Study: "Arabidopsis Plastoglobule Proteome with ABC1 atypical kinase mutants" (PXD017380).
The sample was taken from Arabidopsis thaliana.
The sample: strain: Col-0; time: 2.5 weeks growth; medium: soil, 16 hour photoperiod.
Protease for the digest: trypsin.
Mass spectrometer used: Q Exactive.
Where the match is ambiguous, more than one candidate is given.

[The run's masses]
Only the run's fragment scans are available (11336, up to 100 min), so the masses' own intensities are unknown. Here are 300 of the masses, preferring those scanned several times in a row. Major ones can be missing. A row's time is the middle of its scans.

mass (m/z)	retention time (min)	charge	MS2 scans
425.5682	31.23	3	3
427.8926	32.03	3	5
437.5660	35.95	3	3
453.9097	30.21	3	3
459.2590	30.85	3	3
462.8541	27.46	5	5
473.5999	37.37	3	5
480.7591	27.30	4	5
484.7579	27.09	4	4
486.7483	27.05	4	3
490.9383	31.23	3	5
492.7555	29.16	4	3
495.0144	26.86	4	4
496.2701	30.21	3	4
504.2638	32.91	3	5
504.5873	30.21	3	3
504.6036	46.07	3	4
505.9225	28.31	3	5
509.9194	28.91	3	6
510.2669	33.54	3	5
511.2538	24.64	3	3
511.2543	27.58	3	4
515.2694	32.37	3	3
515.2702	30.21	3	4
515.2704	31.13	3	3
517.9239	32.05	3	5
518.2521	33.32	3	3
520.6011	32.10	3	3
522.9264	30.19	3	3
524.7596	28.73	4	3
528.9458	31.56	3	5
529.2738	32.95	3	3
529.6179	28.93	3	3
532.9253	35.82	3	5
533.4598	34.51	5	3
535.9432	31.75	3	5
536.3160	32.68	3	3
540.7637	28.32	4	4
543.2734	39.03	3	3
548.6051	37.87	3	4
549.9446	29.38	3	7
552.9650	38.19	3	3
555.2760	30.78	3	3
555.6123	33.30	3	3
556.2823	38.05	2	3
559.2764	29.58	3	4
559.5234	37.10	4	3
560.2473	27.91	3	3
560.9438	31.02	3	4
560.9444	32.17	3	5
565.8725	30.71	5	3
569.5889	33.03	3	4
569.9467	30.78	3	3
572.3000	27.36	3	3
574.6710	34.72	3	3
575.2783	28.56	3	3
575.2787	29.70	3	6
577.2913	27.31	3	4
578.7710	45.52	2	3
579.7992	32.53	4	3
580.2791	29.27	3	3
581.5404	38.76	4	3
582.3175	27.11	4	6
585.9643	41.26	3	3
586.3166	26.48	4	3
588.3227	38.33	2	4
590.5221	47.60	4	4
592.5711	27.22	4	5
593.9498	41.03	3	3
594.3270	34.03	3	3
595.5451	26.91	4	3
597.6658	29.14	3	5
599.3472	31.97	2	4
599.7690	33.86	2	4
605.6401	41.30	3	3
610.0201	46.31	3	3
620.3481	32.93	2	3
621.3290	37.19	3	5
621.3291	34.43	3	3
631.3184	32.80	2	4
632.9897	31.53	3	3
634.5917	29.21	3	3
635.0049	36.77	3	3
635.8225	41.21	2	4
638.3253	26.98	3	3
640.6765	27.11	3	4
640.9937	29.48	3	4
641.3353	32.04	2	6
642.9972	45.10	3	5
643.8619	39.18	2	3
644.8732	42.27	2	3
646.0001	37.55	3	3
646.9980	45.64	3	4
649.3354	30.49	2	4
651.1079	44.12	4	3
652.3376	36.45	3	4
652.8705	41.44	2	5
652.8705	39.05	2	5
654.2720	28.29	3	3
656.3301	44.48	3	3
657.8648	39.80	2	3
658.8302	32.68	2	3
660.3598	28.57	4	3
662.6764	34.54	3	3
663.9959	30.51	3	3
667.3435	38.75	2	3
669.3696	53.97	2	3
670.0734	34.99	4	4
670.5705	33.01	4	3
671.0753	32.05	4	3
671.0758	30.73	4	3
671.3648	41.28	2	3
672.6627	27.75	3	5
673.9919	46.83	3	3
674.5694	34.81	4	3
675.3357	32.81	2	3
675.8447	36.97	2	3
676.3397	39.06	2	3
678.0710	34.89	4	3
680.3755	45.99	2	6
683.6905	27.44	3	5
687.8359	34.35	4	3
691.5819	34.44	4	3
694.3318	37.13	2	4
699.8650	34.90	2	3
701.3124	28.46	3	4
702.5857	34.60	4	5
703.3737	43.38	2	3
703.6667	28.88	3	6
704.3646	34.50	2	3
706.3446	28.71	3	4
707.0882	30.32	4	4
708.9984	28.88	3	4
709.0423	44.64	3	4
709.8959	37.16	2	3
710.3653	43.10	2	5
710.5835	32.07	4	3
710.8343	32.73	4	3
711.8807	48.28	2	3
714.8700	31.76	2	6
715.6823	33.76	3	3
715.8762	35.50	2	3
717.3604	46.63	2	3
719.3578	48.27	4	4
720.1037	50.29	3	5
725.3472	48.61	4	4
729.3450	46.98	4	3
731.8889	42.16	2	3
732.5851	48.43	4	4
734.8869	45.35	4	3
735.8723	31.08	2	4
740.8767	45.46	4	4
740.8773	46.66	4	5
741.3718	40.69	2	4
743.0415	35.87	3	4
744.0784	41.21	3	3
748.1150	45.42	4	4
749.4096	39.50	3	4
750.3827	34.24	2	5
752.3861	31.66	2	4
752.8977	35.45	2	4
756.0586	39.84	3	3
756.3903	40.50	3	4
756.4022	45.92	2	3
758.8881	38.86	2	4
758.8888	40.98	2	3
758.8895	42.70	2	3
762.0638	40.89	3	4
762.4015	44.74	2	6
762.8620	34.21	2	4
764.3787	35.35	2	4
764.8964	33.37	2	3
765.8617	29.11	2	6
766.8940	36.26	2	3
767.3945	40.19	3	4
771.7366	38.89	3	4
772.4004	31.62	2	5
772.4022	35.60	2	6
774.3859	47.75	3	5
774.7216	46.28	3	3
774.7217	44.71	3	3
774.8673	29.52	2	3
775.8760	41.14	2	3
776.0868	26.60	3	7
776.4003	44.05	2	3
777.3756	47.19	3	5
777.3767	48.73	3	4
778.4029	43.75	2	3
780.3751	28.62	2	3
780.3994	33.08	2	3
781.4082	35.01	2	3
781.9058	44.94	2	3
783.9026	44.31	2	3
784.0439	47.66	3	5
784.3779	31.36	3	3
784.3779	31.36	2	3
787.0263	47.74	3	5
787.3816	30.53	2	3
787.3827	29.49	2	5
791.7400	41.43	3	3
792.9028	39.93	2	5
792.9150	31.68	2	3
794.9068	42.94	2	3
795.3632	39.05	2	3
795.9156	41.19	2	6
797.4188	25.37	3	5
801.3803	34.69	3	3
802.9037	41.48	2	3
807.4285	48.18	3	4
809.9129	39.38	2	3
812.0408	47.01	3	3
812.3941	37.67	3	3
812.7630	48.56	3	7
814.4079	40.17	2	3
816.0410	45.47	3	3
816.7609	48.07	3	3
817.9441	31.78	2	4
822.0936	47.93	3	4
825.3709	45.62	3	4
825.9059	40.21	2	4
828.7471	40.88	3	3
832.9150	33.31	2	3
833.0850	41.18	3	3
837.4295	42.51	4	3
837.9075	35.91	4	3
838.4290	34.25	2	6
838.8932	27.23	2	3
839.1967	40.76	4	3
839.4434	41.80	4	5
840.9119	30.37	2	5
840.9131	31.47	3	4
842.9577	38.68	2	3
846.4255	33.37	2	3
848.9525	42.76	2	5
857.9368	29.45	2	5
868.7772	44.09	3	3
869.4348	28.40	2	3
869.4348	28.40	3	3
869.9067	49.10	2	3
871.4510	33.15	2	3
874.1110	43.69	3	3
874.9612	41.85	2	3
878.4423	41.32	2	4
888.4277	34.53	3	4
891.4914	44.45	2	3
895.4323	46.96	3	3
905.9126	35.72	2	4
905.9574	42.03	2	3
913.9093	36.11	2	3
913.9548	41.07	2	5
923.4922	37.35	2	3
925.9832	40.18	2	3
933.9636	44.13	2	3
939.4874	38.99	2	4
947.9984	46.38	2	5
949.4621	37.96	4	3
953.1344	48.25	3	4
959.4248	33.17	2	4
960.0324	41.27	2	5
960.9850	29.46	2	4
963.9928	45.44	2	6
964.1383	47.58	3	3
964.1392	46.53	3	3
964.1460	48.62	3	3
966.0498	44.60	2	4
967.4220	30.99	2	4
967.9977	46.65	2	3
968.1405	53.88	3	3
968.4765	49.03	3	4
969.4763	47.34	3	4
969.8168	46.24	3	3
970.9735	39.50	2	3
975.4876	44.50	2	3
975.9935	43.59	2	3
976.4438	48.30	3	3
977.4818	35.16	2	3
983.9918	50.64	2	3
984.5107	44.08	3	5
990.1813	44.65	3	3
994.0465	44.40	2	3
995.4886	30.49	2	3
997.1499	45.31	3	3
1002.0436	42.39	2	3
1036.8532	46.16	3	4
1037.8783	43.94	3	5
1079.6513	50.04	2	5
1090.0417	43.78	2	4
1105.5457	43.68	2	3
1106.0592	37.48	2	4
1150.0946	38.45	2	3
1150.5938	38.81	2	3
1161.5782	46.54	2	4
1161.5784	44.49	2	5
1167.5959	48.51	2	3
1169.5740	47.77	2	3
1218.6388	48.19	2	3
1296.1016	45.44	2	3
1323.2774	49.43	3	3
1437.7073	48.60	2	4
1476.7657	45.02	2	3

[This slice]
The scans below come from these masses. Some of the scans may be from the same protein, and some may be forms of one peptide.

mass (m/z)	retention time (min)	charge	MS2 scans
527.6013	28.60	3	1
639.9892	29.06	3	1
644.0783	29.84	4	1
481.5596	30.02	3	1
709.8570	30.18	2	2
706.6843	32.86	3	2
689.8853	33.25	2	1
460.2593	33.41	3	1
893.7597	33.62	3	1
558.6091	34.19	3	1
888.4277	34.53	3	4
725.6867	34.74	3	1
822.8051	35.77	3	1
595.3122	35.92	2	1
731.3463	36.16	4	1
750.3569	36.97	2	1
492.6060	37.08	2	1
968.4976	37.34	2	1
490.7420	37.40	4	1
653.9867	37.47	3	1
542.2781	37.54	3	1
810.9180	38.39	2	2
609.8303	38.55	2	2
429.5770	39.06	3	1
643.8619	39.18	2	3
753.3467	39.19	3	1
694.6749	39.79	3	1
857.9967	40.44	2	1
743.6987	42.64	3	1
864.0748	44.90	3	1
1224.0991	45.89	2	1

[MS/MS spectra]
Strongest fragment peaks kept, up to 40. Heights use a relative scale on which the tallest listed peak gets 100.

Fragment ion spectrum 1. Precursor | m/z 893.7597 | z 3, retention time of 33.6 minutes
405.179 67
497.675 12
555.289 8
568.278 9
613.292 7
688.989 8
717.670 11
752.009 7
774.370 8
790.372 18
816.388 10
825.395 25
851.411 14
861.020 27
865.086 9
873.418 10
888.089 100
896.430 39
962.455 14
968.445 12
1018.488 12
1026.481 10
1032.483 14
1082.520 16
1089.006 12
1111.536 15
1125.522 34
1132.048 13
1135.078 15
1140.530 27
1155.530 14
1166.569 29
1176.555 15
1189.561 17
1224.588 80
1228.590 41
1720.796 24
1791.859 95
Interpreted peaks:
- 405.179: y_4
- 816.388: b_15-H2O 2+
- 825.395: b_15 2+
- 888.089: p-NH3 3+
- 896.430: b_17 2+
- 962.455: b_8
- 1125.522: b_9
- 1224.588: b_10
- 1791.859: b_17
Top candidate: AVEIHHGW(+31.99)YVPDAAAAAPSEAVPM(+15.99)AA
Estimated confidence: unlikely, 30%
Protein: Small ribosomal subunit protein bS20c (RPS20, Q9ASV6), if the peptide is right

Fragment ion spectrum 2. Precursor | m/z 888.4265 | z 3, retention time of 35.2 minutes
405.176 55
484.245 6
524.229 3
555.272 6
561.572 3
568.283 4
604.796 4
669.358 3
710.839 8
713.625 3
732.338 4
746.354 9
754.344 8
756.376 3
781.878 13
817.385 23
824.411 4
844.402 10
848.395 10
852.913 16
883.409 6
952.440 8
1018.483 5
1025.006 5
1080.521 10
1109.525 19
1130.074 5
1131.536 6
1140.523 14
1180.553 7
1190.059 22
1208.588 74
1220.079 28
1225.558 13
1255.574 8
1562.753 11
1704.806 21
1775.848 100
Interpreted peaks:
- 405.176: y_4
- 484.245: int. PSEAV
- 555.272: b_9 2+
- 604.796: b_10 2+
- 669.358: b_6-H2O
- 710.839: b_12 2+
- 746.354: b_13 2+
- 781.878: b_14 2+
- 817.385: b_15 2+
- 852.913: b_16 2+
- 1080.521: b_21 2+
- 1109.525: b_9
- 1208.588: b_10
- 1562.753: b_14
- 1704.806: b_16
- 1775.848: b_17
Top candidate: AVEIHHGW(+15.99)YVPDAAAAAPSEAVPM(+15.99)AA
Estimated confidence: unlikely, 20%
Could also be: AVEIH(+15.99)HGWYVPDAAAAAPSEAVPM(+15.99)AA (unlikely, 5%); AVEIHH(+15.99)GWYVPDAAAAAPSEAVPM(+15.99)AA (unlikely, 5%)
Protein: Small ribosomal subunit protein bS20c (RPS20, Q9ASV6), if the peptide is right

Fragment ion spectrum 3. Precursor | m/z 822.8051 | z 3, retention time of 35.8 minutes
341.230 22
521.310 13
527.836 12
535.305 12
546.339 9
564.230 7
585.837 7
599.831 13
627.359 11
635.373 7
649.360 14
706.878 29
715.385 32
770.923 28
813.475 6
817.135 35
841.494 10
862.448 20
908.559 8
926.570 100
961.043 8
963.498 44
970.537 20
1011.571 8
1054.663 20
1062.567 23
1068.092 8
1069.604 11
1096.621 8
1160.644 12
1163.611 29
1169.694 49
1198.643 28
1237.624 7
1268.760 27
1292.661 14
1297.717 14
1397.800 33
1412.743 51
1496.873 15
Interpreted peaks: no ion series assigned
Top candidate: no reliable match

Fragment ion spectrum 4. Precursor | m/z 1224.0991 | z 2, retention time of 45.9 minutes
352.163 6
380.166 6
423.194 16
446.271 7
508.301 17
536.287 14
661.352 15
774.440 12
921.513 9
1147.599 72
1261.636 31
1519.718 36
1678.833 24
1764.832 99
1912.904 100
Interpreted peaks:
- 352.163: int. FFG
- 536.287: b_5
- 661.352: y_6
- 774.440: y_7
- 921.513: y_8
- 1147.599: y_10
- 1261.636: y_11
- 1519.718: y_13
- 1764.832: y_16
Top candidate: AFFGIFSGTEENPEFIQSVEAK
Estimated confidence: probable, 90%
Protein: Rhodanese-like domain-containing protein 14, chloroplastic (At4g27700, Q94A65)

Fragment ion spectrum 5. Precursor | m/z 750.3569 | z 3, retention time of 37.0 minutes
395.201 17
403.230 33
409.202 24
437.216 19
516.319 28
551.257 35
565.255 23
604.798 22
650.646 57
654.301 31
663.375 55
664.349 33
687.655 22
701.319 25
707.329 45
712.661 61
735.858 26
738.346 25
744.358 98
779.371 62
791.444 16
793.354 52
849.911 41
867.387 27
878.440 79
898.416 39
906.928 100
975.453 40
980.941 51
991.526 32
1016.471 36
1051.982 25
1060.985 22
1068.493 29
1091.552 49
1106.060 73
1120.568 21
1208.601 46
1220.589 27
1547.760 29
Interpreted peaks: no ion series assigned
Top candidate: unassigned

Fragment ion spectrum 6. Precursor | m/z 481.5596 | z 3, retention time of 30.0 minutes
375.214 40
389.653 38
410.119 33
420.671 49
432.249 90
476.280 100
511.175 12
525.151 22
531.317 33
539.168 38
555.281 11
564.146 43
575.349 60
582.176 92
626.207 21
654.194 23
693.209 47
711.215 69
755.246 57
Interpreted peaks:
- 476.280: y_4
- 511.175: b_5
- 575.349: y_5
- 626.207: b_6
- 755.246: b_7
Top candidate: TDAQADEIVTVEK, carrying an aluminium ion in place of three protons (+23.958 Da) at an undetermined site
Estimated confidence: possible, 40%
Protein: Small ribosomal subunit protein bS20c (RPS20, Q9ASV6), if the peptide is right

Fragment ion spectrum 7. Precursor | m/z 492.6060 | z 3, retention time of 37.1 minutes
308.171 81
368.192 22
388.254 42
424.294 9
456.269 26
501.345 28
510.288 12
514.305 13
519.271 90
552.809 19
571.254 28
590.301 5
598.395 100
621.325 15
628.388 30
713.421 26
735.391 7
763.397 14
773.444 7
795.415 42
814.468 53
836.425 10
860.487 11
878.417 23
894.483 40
Interpreted peaks:
- 308.171: b_2
- 388.254: y_4
- 501.345: y_5
- 519.271: b_5
- 571.254: int. PGGPFD
- 598.395: y_6
- 713.421: y_7
- 735.391: a_7
- 763.397: b_7
- 860.487: y_8
- 878.417: b_8
Top candidate: LH(+57.02)PGGPFDPLGLAK
Estimated confidence: possible, 55%
Could also be: (+57.02)-LHPGGPFDPLGLAK (unlikely, 20%)
Protein: Chlorophyll a-b binding protein CP26, chloroplastic (LHCB5, Q9XF89), if the peptide is right

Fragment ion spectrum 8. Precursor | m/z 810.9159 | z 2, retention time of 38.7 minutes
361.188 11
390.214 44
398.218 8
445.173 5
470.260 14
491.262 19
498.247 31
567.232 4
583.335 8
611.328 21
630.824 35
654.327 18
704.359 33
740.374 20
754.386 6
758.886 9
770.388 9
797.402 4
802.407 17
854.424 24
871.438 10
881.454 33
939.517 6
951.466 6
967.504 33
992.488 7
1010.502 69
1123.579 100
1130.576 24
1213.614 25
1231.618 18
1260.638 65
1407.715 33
Interpreted peaks:
- 361.188: b_3
- 390.214: y_3
- 398.218: int. FHL
- 491.262: y_4
- 498.247: b_4
- 583.335: a_5
- 611.328: b_5
- 630.824: y_11 2+
- 654.327: y_5
- 704.359: y_12 2+
- 740.374: b_6
- 797.402: b_7
- 802.407: p-NH3 2+
- 854.424: b_8
- 881.454: y_8
- 967.504: b_9
- 992.488: y_9-H2O
- 1010.502: y_9
- 1123.579: y_10
- 1130.576: b_10
- 1213.614: b_11-H2O
- 1231.618: b_11
- 1260.638: y_11
- 1407.715: y_12
Top candidate: NVFHLEGGIYTWGK
Estimated confidence: confident, 99%
Protein: Rhodanese-like domain-containing protein 14, chloroplastic (At4g27700, Q94A65)

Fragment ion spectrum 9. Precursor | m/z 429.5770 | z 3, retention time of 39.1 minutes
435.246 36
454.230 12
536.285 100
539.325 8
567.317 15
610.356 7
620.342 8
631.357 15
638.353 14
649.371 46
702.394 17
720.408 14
Interpreted peaks:
- 454.230: b_5
- 536.285: y_4
- 539.325: a_6
- 567.317: b_6
- 610.356: a_7
- 620.342: b_7-H2O
- 631.357: y_5-H2O
- 638.353: b_7
- 649.371: y_5
- 702.394: y_6-H2O
- 720.408: y_6
Top candidate: GPLGELALTYPR
Estimated confidence: probable, 90%
Protein: Large ribosomal subunit protein uL6c (RPL6, O23049)

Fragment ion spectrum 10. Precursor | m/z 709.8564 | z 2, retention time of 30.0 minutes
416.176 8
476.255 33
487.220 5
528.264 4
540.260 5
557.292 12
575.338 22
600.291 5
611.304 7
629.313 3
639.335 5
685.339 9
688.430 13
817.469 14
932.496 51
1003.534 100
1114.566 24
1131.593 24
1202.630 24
Interpreted peaks:
- 416.176: b_4
- 487.220: b_5
- 557.292: y_10-H2O 2+
- 575.338: y_5
- 688.430: y_6
- 817.469: y_7
- 932.496: y_8
- 1003.534: y_9
- 1114.566: y_10-NH3
- 1131.593: y_10
- 1202.630: y_11
Top candidate: TDAQADEIVTVEK
Estimated confidence: confident, 99%
Protein: Small ribosomal subunit protein bS20c (RPS20, Q9ASV6)

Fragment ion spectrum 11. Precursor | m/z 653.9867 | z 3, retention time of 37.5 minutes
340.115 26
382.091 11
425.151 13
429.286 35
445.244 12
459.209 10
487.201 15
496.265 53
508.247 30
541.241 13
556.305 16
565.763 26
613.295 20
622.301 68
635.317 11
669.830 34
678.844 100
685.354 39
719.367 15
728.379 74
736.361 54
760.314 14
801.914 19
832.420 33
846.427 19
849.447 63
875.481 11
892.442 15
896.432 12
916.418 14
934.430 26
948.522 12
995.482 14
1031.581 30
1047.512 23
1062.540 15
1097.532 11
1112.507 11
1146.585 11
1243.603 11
Interpreted peaks:
- 487.201: b_4-H2O
- 508.247: y_8 2+
- 565.763: y_9 2+
- 613.295: y_10-H2O 2+
- 622.301: y_10 2+
- 678.844: y_11 2+
- 719.367: y_12-H2O 2+
- 728.379: y_12 2+
- 760.314: y_6
- 801.914: y_13 2+
- 916.418: y_7
- 1112.507: y_9-H2O
- 1243.603: y_10
Top candidate: ENNFVILDVRPEAEYK + an aluminium ion in place of three protons (+23.958 Da) (site open)
Estimated confidence: probable, 90%
Protein: Rhodanese-like domain-containing protein 14, chloroplastic (At4g27700, Q94A65)

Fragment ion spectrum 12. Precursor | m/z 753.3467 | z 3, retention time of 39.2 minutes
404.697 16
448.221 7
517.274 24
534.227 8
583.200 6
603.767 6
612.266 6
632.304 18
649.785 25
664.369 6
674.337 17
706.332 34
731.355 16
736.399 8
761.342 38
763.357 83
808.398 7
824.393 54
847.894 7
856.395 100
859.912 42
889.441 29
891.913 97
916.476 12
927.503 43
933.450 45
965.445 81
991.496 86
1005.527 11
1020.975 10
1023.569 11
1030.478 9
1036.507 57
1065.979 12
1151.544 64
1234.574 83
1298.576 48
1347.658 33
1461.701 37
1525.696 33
Interpreted peaks:
- 517.274: y_4
- 632.304: y_5
- 649.785: y_10 2+
- 674.337: y_11-CH4SO 2+
- 706.332: y_11 2+
- 731.355: y_12-CH4SO 2+
- 761.342: y_6
- 763.357: y_12 2+
- 824.393: y_13-CH4SO 2+
- 856.395: y_13 2+
- 859.912: y_14-CH4SO 2+
- 889.441: y_7
- 891.913: y_14 2+
- 933.450: y_15-CH4SO 2+
- 965.445: y_15 2+
- 1020.975: y_16-H2O 2+
- 1036.507: y_8
- 1151.544: y_9
- 1234.574: y_10-CH4SO
- 1298.576: y_10
- 1347.658: y_11-CH4SO
- 1461.701: y_12-CH4SO
- 1525.696: y_12
Top candidate: GAAEFAWNIM(+15.99)DFKEDQDVR
Estimated confidence: confident, 99%
Protein: Outer envelope pore protein 21B, chloroplastic (OEP21B, Q9FPG2)

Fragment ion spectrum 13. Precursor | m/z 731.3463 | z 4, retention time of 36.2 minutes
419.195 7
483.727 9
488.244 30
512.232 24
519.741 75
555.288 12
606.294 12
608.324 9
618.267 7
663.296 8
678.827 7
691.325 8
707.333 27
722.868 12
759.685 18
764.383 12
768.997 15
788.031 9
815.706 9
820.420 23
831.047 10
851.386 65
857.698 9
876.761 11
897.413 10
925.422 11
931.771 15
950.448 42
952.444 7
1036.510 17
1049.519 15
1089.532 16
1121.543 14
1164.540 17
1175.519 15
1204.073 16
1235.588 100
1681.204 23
Interpreted peaks: no ion series assigned
Top candidate: no confident match

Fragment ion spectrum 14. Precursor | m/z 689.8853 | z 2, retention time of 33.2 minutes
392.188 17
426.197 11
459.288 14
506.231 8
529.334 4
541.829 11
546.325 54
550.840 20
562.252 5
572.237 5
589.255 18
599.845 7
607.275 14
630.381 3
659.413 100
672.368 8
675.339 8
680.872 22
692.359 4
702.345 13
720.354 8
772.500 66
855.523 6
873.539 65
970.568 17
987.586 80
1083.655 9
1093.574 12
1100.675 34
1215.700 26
Interpreted peaks:
- 392.188: b_3
- 459.288: y_4
- 506.231: b_4
- 541.829: y_10-H2O 2+
- 546.325: y_5
- 550.840: y_10 2+
- 589.255: b_5-H2O
- 599.845: y_11-NH3 2+
- 607.275: b_5
- 659.413: y_6
- 680.872: p-H2O 2+
- 702.345: b_6-H2O
- 720.354: b_6
- 772.500: y_7
- 855.523: y_8-H2O
- 873.539: y_8
- 970.568: y_9-NH3
- 987.586: y_9
- 1083.655: y_10-NH3
- 1100.675: y_10
- 1215.700: y_11
Top candidate: YDLNTIISSKPK
Estimated confidence: confident, 99%
Protein: Oxygen-evolving enhancer protein 3-1, chloroplastic (PSBQ1, Q9XFT3)

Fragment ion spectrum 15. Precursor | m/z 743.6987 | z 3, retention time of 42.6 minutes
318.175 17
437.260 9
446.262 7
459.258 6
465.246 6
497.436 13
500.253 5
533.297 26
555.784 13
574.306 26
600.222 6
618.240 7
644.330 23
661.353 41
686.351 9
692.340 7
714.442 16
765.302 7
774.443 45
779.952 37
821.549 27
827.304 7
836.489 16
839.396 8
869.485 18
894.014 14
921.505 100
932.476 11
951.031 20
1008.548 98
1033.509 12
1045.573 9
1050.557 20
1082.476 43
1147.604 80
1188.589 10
Relative to scan 4, the neutral mass is about 218.11 Da lighter. Recurring here: that scan's y_6, y_7, y_8 and y_10.
Interpreted peaks:
- 437.260: a_4
- 446.262: y_4
- 465.246: b_4
- 533.297: y_5
- 574.306: y_10 2+
- 644.330: y_6-NH3
- 661.353: y_6
- 692.340: b_7-H2O
- 774.443: y_7
- 839.396: b_8
- 921.505: y_8
- 1050.557: y_9
- 1082.476: b_10
- 1147.604: y_10
Top candidate: FGIFSGTEENPEFIQSVEAK
Estimated confidence: probable, 90%
Protein: Rhodanese-like domain-containing protein 14, chloroplastic (At4g27700, Q94A65)

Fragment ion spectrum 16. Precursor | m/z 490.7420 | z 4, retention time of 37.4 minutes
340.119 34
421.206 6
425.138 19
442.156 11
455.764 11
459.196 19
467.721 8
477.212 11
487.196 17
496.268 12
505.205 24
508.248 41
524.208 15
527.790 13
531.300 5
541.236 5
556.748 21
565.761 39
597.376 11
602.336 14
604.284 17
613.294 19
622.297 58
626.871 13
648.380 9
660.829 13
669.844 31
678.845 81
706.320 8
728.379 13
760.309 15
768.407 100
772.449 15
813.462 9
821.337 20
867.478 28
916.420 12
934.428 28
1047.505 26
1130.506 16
Interpreted peaks:
- 340.119: b_3-H2O
- 421.206: y_3-H2O
- 477.212: a_4
- 487.196: b_4-H2O
- 505.205: b_4
- 508.248: y_8 2+
- 556.748: y_9-H2O 2+
- 565.761: y_9 2+
- 604.284: b_5
- 613.294: y_10-H2O 2+
- 622.297: y_10 2+
- 669.844: y_11-H2O 2+
- 678.845: y_11 2+
- 728.379: y_12 2+
- 760.309: y_6
- 916.420: y_7
- 1130.506: y_9
Top candidate: ENNFVILDVRPEAEYK with an aluminium ion in place of three protons (+23.958 Da); the site is not settled
Estimated confidence: possible, 40%
Protein: Rhodanese-like domain-containing protein 14, chloroplastic (At4g27700, Q94A65), if the peptide is right

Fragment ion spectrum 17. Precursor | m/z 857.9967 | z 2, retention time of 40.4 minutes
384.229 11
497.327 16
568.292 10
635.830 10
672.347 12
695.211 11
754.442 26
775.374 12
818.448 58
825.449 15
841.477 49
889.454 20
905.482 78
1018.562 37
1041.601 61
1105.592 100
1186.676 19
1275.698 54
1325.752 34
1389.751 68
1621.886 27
Interpreted peaks:
- 818.448: y_7
- 841.477: y_8-CH4SO
- 905.482: y_8
- 1018.562: y_9
- 1041.601: y_10-CH4SO
- 1105.592: y_10
- 1275.698: y_12
- 1325.752: y_13-CH4SO
- 1389.751: y_13
Top candidate: LVINGLSISPNSM(+15.99)LIK
Estimated confidence: probable, 90%
Protein: Phytol kinase 1, chloroplastic (VTE5, Q9LZ76)

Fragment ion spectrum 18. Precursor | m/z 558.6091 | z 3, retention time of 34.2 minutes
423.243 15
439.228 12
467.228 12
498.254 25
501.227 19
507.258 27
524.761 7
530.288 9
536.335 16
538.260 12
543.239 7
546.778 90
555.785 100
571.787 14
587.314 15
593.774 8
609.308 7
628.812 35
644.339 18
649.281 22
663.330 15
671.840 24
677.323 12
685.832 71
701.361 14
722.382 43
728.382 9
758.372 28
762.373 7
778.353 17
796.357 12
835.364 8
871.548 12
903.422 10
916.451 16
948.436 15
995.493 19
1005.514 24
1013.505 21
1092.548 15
Interpreted peaks: no ion series assigned
Top candidate: unknown

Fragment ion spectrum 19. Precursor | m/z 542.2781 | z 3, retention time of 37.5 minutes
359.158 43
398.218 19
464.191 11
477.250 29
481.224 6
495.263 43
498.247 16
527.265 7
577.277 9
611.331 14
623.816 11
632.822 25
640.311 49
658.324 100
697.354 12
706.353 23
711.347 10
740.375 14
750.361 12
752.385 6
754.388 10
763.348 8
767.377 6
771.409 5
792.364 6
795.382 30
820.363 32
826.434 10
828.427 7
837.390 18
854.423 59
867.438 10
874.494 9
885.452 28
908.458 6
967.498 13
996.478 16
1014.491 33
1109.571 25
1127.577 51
Against scan 8, the neutral mass is about 4.00 Da heavier. Recurring here: that scan's b_4, b_5, b_6, b_8 and b_9. Shifted by that mass: scan 8's y_4 to 495.263, y_5 to 658.324, y_8 to 885.452, y_9 to 1014.491, y_10 to 1127.577.
Interpreted peaks:
- 398.218: int. FHL
- 477.250: y_4-H2O
- 481.224: b_4-NH3
- 495.263: y_4
- 498.247: b_4
- 527.265: int. FHLE
- 611.331: b_5
- 623.816: y_11-H2O 2+
- 632.822: y_11 2+
- 640.311: y_5-H2O
- 658.324: y_5
- 697.354: y_12-H2O 2+
- 706.353: y_12 2+
- 711.347: b_12 2+
- 740.375: b_6
- 754.388: y_6-NH3
- 771.409: y_6
- 828.427: y_7
- 837.390: b_8-NH3
- 854.423: b_8
- 867.438: y_8-H2O
- 885.452: y_8
- 967.498: b_9
- 996.478: y_9-H2O
- 1014.491: y_9
- 1109.571: y_10-H2O
- 1127.577: y_10
Top candidate: NVFHLEGGIYTW(+3.99)GK
Estimated confidence: probable, 85%
Protein: Rhodanese-like domain-containing protein 14, chloroplastic (At4g27700, Q94A65)

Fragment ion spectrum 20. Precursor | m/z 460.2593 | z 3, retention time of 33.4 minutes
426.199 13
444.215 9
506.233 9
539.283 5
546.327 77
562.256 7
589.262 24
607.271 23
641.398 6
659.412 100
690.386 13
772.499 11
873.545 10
Same neutral mass as scan 14, in a different charge state and at about the same time. Recurring here: that scan's b_4, b_5, y_5, y_6, y_7 and y_8.
Interpreted peaks:
- 506.233: b_4
- 546.327: y_5
- 589.262: b_5-H2O
- 607.271: b_5
- 641.398: y_6-H2O
- 659.412: y_6
- 772.499: y_7
- 873.545: y_8
Top candidate: YDLNTIISSKPK
Estimated confidence: probable, 90%
Protein: Oxygen-evolving enhancer protein 3-1, chloroplastic (PSBQ1, Q9XFT3)

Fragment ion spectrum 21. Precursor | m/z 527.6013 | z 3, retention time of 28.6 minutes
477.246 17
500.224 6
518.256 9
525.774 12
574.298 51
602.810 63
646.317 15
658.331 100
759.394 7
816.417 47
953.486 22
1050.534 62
Interpreted peaks:
- 477.246: y_8 2+
- 518.256: y_4
- 525.774: y_9 2+
- 574.298: y_10 2+
- 602.810: y_11 2+
- 646.317: y_5
- 658.331: y_12-NH3 2+
- 759.394: y_6
- 816.417: y_7
- 953.486: y_8
- 1050.534: y_9
Top candidate: TFQGPPHGIQVERD
Estimated confidence: confident, 99%
Protein: Ribulose bisphosphate carboxylase large chain (rbcL, O03042)

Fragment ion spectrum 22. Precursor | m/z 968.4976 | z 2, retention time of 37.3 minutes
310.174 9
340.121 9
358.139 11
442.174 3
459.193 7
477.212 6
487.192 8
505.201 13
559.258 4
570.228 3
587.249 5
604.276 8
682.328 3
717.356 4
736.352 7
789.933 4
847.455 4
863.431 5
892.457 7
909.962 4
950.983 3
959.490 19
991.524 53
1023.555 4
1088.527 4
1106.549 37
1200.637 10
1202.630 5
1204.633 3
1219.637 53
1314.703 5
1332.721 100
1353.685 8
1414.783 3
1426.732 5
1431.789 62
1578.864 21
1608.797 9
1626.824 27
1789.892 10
Relative to scan 11, the neutral mass is about 23.96 Da lighter. Shifted by that mass, divided by the ion's charge: scan 11's y_6 to 736.352, y_7 to 892.457, y_10 to 1219.637, y_13 2+ to 789.933.
Interpreted peaks:
- 310.174: y_2
- 340.121: b_3-H2O
- 358.139: b_3
- 477.212: a_4
- 487.192: b_4-H2O
- 505.201: b_4
- 587.249: b_5-NH3
- 604.276: b_5
- 717.356: b_6
- 736.352: y_6
- 789.933: y_13 2+
- 892.457: y_7
- 959.490: p-H2O 2+
- 991.524: y_8
- 1088.527: y_9-H2O
- 1106.549: y_9
- 1200.637: b_10
- 1219.637: y_10
- 1314.703: y_11-H2O
- 1332.721: y_11
- 1414.783: y_12-NH3
- 1426.732: b_12
- 1431.789: y_12
- 1578.864: y_13
- 1608.797: b_14-H2O
- 1626.824: b_14
- 1789.892: b_15
Top candidate: ENNFVILDVRPEAEYK
Estimated confidence: confident, 99%
Protein: Rhodanese-like domain-containing protein 14, chloroplastic (At4g27700, Q94A65)

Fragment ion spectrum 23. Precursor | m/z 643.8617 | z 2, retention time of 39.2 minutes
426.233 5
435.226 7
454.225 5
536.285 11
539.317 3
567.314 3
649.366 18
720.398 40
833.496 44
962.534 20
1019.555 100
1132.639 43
The same neutral mass as scan 9, at another charge and at about the same time. Recurring here: scan 9's b_5, b_6, y_4, y_5 and y_6.
Interpreted peaks:
- 426.233: a_5
- 454.225: b_5
- 536.285: y_4
- 539.317: a_6
- 567.314: b_6
- 649.366: y_5
- 720.398: y_6
- 833.496: y_7
- 962.534: y_8
- 1019.555: y_9
- 1132.639: y_10
Top candidate: GPLGELALTYPR
Estimated confidence: confident, 99%
Protein: Large ribosomal subunit protein uL6c (RPL6, O23049)

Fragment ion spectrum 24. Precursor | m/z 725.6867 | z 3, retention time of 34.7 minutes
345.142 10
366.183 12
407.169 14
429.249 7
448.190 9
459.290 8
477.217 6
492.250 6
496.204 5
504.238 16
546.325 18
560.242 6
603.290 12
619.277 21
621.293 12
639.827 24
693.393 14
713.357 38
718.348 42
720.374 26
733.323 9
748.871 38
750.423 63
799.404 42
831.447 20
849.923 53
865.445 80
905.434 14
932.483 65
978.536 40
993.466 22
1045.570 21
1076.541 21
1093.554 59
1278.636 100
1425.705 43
Interpreted peaks:
- 459.290: y_4
- 477.217: b_4
- 546.325: y_5
- 560.242: b_5-H2O
- 639.827: y_12 2+
- 693.393: y_6
- 713.357: y_13 2+
- 733.323: b_7-NH3
- 748.871: y_14 2+
- 750.423: y_7
- 799.404: y_15 2+
- 849.923: y_16 2+
- 865.445: y_8
- 905.434: y_17-NH3 2+
- 978.536: y_9
- 1076.541: y_10-NH3
- 1093.554: y_10
- 1278.636: y_12
- 1425.705: y_13
Top candidate: FSNQTTAFGQDLN(+0.98)GFSSKPK
Estimated confidence: confident, 99%
Protein: hypothetical protein (AT9943_LOCUS16841, A0A7G2F151)

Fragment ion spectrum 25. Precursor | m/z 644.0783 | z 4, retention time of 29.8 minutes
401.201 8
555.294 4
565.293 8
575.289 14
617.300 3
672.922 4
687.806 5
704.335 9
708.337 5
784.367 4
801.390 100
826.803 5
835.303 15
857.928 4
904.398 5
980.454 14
Interpreted peaks:
- 401.201: y_7 2+
- 575.289: y_5
- 704.335: y_6
- 784.367: y_7-NH3
- 801.390: y_7
- 857.928: y_15 2+
Top candidate: IIVAC(+57.02)SSAGTMKPTQNLPEGQQSR
Estimated confidence: possible, 60%
Protein: Rhodanese-like domain-containing protein 14, chloroplastic (At4g27700, Q94A65), if the peptide is right

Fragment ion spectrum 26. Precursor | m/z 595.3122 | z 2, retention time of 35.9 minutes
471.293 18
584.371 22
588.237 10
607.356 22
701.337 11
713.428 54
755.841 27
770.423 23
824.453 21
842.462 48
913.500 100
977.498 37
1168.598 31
Interpreted peaks:
- 471.293: y_4
- 824.453: y_7-H2O
- 842.462: y_7
- 913.500: y_8
Top candidate: EFAEELNLPK
Estimated confidence: confident, 99%
Protein: AIG2-like protein D (AIG2LD, A8MRP2)

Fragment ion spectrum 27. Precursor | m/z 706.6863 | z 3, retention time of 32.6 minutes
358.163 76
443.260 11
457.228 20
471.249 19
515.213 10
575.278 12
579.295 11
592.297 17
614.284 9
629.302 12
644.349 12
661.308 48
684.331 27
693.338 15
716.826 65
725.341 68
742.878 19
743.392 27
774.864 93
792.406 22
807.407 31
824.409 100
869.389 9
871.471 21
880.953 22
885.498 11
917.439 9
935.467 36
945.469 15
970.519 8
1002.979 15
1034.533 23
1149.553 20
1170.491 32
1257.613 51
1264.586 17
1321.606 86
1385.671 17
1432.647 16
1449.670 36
Interpreted peaks:
- 358.163: b_3
- 457.228: int. DEIV
- 471.249: b_4
- 575.278: y_9 2+
- 579.295: y_4
- 661.308: y_11 2+
- 693.338: y_12-CH4SO 2+
- 716.826: y_12-NH3 2+
- 725.341: y_12 2+
- 742.878: y_13-CH4SO 2+
- 774.864: y_13 2+
- 792.406: y_14-CH4SO 2+
- 807.407: y_6
- 824.409: y_14 2+
- 871.471: y_7-CH4SO
- 880.953: y_15 2+
- 917.439: y_7-H2O
- 935.467: y_7
- 945.469: y_16 2+
- 1002.979: y_17 2+
- 1034.533: y_8
- 1149.553: y_9
- 1257.613: y_11-CH4SO
- 1264.586: y_10
- 1321.606: y_11
- 1385.671: y_12-CH4SO
- 1432.647: y_12-NH3
- 1449.670: y_12
Top candidate: LDEIVVQGDDVQVEEM(+15.99)RK
Estimated confidence: confident, 99%
Protein: Protein COFACTOR ASSEMBLY OF COMPLEX C SUBUNIT B CCB1, chloroplastic (CCB1, Q9LSE4)

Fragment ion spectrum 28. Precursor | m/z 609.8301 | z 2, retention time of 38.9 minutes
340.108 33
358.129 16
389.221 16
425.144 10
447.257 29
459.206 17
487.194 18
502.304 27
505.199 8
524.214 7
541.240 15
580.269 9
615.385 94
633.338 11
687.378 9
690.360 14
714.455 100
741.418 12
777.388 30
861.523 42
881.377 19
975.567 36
Compared with scan 22, this peptide measures about 717.34 Da lighter. The peaks in common include that scan's b_4. Moved by the same mass: that scan's y_9 to 389.221 (y_3 here), y_10 to 502.304 (y_4 here), y_11 to 615.385 (y_5 here), y_12 to 714.455 (y_6 here), y_13 to 861.523 (y_7 here).
Interpreted peaks:
- 358.129: b_3
- 389.221: y_3
- 487.194: b_4-H2O
- 502.304: y_4
- 505.199: b_4
- 615.385: y_5
- 714.455: y_6
- 861.523: y_7
- 975.567: y_8
Top candidate: ENNFVILDVR
Estimated confidence: confident, 99%
Protein: Rhodanese-like domain-containing protein 14, chloroplastic (At4g27700, Q94A65)

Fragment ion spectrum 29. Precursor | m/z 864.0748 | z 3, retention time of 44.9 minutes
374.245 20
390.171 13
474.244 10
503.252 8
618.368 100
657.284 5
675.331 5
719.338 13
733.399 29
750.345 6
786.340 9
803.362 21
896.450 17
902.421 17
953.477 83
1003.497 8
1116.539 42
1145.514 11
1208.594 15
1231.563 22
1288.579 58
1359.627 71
Interpreted peaks:
- 374.245: y_4
- 390.171: int. PEY
- 503.252: int. IPEY
- 618.368: y_6
- 719.338: b_6
- 733.399: y_7
- 896.450: y_8
- 953.477: y_9
- 1116.539: y_10
- 1231.563: b_11
- 1288.579: y_12
- 1359.627: b_13
Top candidate: SEIPEYLNGEVAGDYGYDPFGLGK
Estimated confidence: probable, 90%
Protein: Chlorophyll a-b binding protein CP26, chloroplastic (LHCB5, Q9XF89)

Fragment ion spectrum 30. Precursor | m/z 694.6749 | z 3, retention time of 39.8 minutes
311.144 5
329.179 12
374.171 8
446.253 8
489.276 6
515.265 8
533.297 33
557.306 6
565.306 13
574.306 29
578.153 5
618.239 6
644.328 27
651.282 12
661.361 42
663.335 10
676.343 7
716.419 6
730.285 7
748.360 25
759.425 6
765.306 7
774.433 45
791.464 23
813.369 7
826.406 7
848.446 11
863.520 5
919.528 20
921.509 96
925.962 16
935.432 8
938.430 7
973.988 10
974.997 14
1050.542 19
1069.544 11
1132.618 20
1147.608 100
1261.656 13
Compared with scan 15, the neutral mass is about 147.07 Da lighter. Shared peaks include that scan's y_4, y_5, y_6, y_7, y_8, y_9, y_10 and y_10 2+.
Interpreted peaks:
- 329.179: y_3-H2O
- 374.171: int. PEF
- 446.253: y_4
- 533.297: y_5
- 565.306: y_10-H2O 2+
- 574.306: y_10 2+
- 644.328: y_6-NH3
- 661.361: y_6
- 774.433: y_7
- 921.509: y_8
- 935.432: b_9
- 1050.542: y_9
- 1147.608: y_10
- 1261.656: y_11
Top candidate: GIFSGTEENPEFIQSVEAK
Estimated confidence: probable, 90%
Protein: Rhodanese-like domain-containing protein 14, chloroplastic (At4g27700, Q94A65)

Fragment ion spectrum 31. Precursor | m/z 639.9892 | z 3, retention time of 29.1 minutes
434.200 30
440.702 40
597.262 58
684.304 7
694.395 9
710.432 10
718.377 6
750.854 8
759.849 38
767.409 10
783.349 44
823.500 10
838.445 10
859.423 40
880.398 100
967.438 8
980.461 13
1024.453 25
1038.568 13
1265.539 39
Interpreted peaks:
- 434.200: y_4
- 440.702: y_7 2+
- 597.262: y_5
- 710.432: b_7
- 750.854: y_14-H2O 2+
- 759.849: y_14 2+
- 783.349: y_6
- 859.423: y_16 2+
- 880.398: y_7
- 967.438: y_8
- 1024.453: y_9
- 1038.568: b_11
- 1265.539: y_12
Top candidate: TVAKPK(+27.99)GPSGSPWYGSDR
Estimated confidence: likely, 65%
Could also be: TVAK(+27.99)PKGPSGSPWYGSDR (unlikely, 15%); TVAKPKGPS(+27.99)GSPWYGSDR (unlikely, 10%)
Protein: Chlorophyll a-b binding protein 2, chloroplastic (LHCB1.1, P0CJ48) (or a close relative)

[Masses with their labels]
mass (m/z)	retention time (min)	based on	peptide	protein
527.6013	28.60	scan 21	TFQGPPHGIQVERD	rbcL
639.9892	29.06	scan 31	TVAKPK(+27.99)GPSGSPWYGSDR (site uncertain)	LHCB1.1 (or a close relative)
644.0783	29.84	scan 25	IIVAC(+57.02)SSAGTMKPTQNLPEGQQSR (uncertain)	At4g27700, if the peptide is right
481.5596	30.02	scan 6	TDAQADEIVTVEK with an aluminium ion in place of three protons (+23.958 Da) (unlocalised) (only a guess)	RPS20, if the peptide is right
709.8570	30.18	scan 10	TDAQADEIVTVEK	RPS20
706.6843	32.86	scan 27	LDEIVVQGDDVQVEEM(+15.99)RK	CCB1
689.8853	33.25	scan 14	YDLNTIISSKPK	PSBQ1
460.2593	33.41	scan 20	YDLNTIISSKPK	PSBQ1
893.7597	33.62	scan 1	AVEIHHGW(+31.99)YVPDAAAAAPSEAVPM(+15.99)AA (only a guess)	RPS20, if the peptide is right
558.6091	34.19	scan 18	unknown	-
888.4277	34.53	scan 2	AVEIHHGW(+15.99)YVPDAAAAAPSEAVPM(+15.99)AA (only a guess)	RPS20, if the peptide is right
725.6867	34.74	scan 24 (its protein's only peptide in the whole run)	FSNQTTAFGQDLN(+0.98)GFSSKPK	hypothetical protein (A0A7G2F151) (rests on one peptide)
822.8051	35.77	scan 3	unknown	-
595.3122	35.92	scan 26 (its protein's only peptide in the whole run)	EFAEELNLPK	AIG2LD (rests on one peptide)
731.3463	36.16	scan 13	unknown	-
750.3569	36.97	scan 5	unknown	-
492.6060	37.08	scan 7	LH(+57.02)PGGPFDPLGLAK (uncertain)	LHCB5, if the peptide is right
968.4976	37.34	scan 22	ENNFVILDVRPEAEYK	At4g27700
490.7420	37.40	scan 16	ENNFVILDVRPEAEYK, carrying an aluminium ion in place of three protons (+23.958 Da) at an undetermined site (only a guess)	At4g27700, if the peptide is right
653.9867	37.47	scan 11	ENNFVILDVRPEAEYK plus an aluminium ion in place of three protons (+23.958 Da), site not determined	At4g27700
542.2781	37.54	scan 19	NVFHLEGGIYTW(+3.99)GK	At4g27700
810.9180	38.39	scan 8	NVFHLEGGIYTWGK	At4g27700
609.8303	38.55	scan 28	ENNFVILDVR	At4g27700
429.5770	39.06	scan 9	GPLGELALTYPR	RPL6
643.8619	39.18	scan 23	GPLGELALTYPR	RPL6
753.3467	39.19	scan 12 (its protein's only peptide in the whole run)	GAAEFAWNIM(+15.99)DFKEDQDVR	OEP21B (rests on one peptide)
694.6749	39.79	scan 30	GIFSGTEENPEFIQSVEAK	At4g27700
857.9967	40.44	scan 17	LVINGLSISPNSM(+15.99)LIK	VTE5
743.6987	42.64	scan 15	FGIFSGTEENPEFIQSVEAK	At4g27700
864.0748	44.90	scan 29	SEIPEYLNGEVAGDYGYDPFGLGK	LHCB5
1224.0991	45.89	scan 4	AFFGIFSGTEENPEFIQSVEAK	At4g27700

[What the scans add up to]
- Scans 4, 8, 11, 15, 19, 22, 28 and 30: 6 peptides of Rhodanese-like domain-containing protein 14, chloroplastic (At4g27700, Q94A65). These scans cover residues 88-103, 134-155 and 200-213 of its 224 residues. Scans 16 and 25 may belong here too.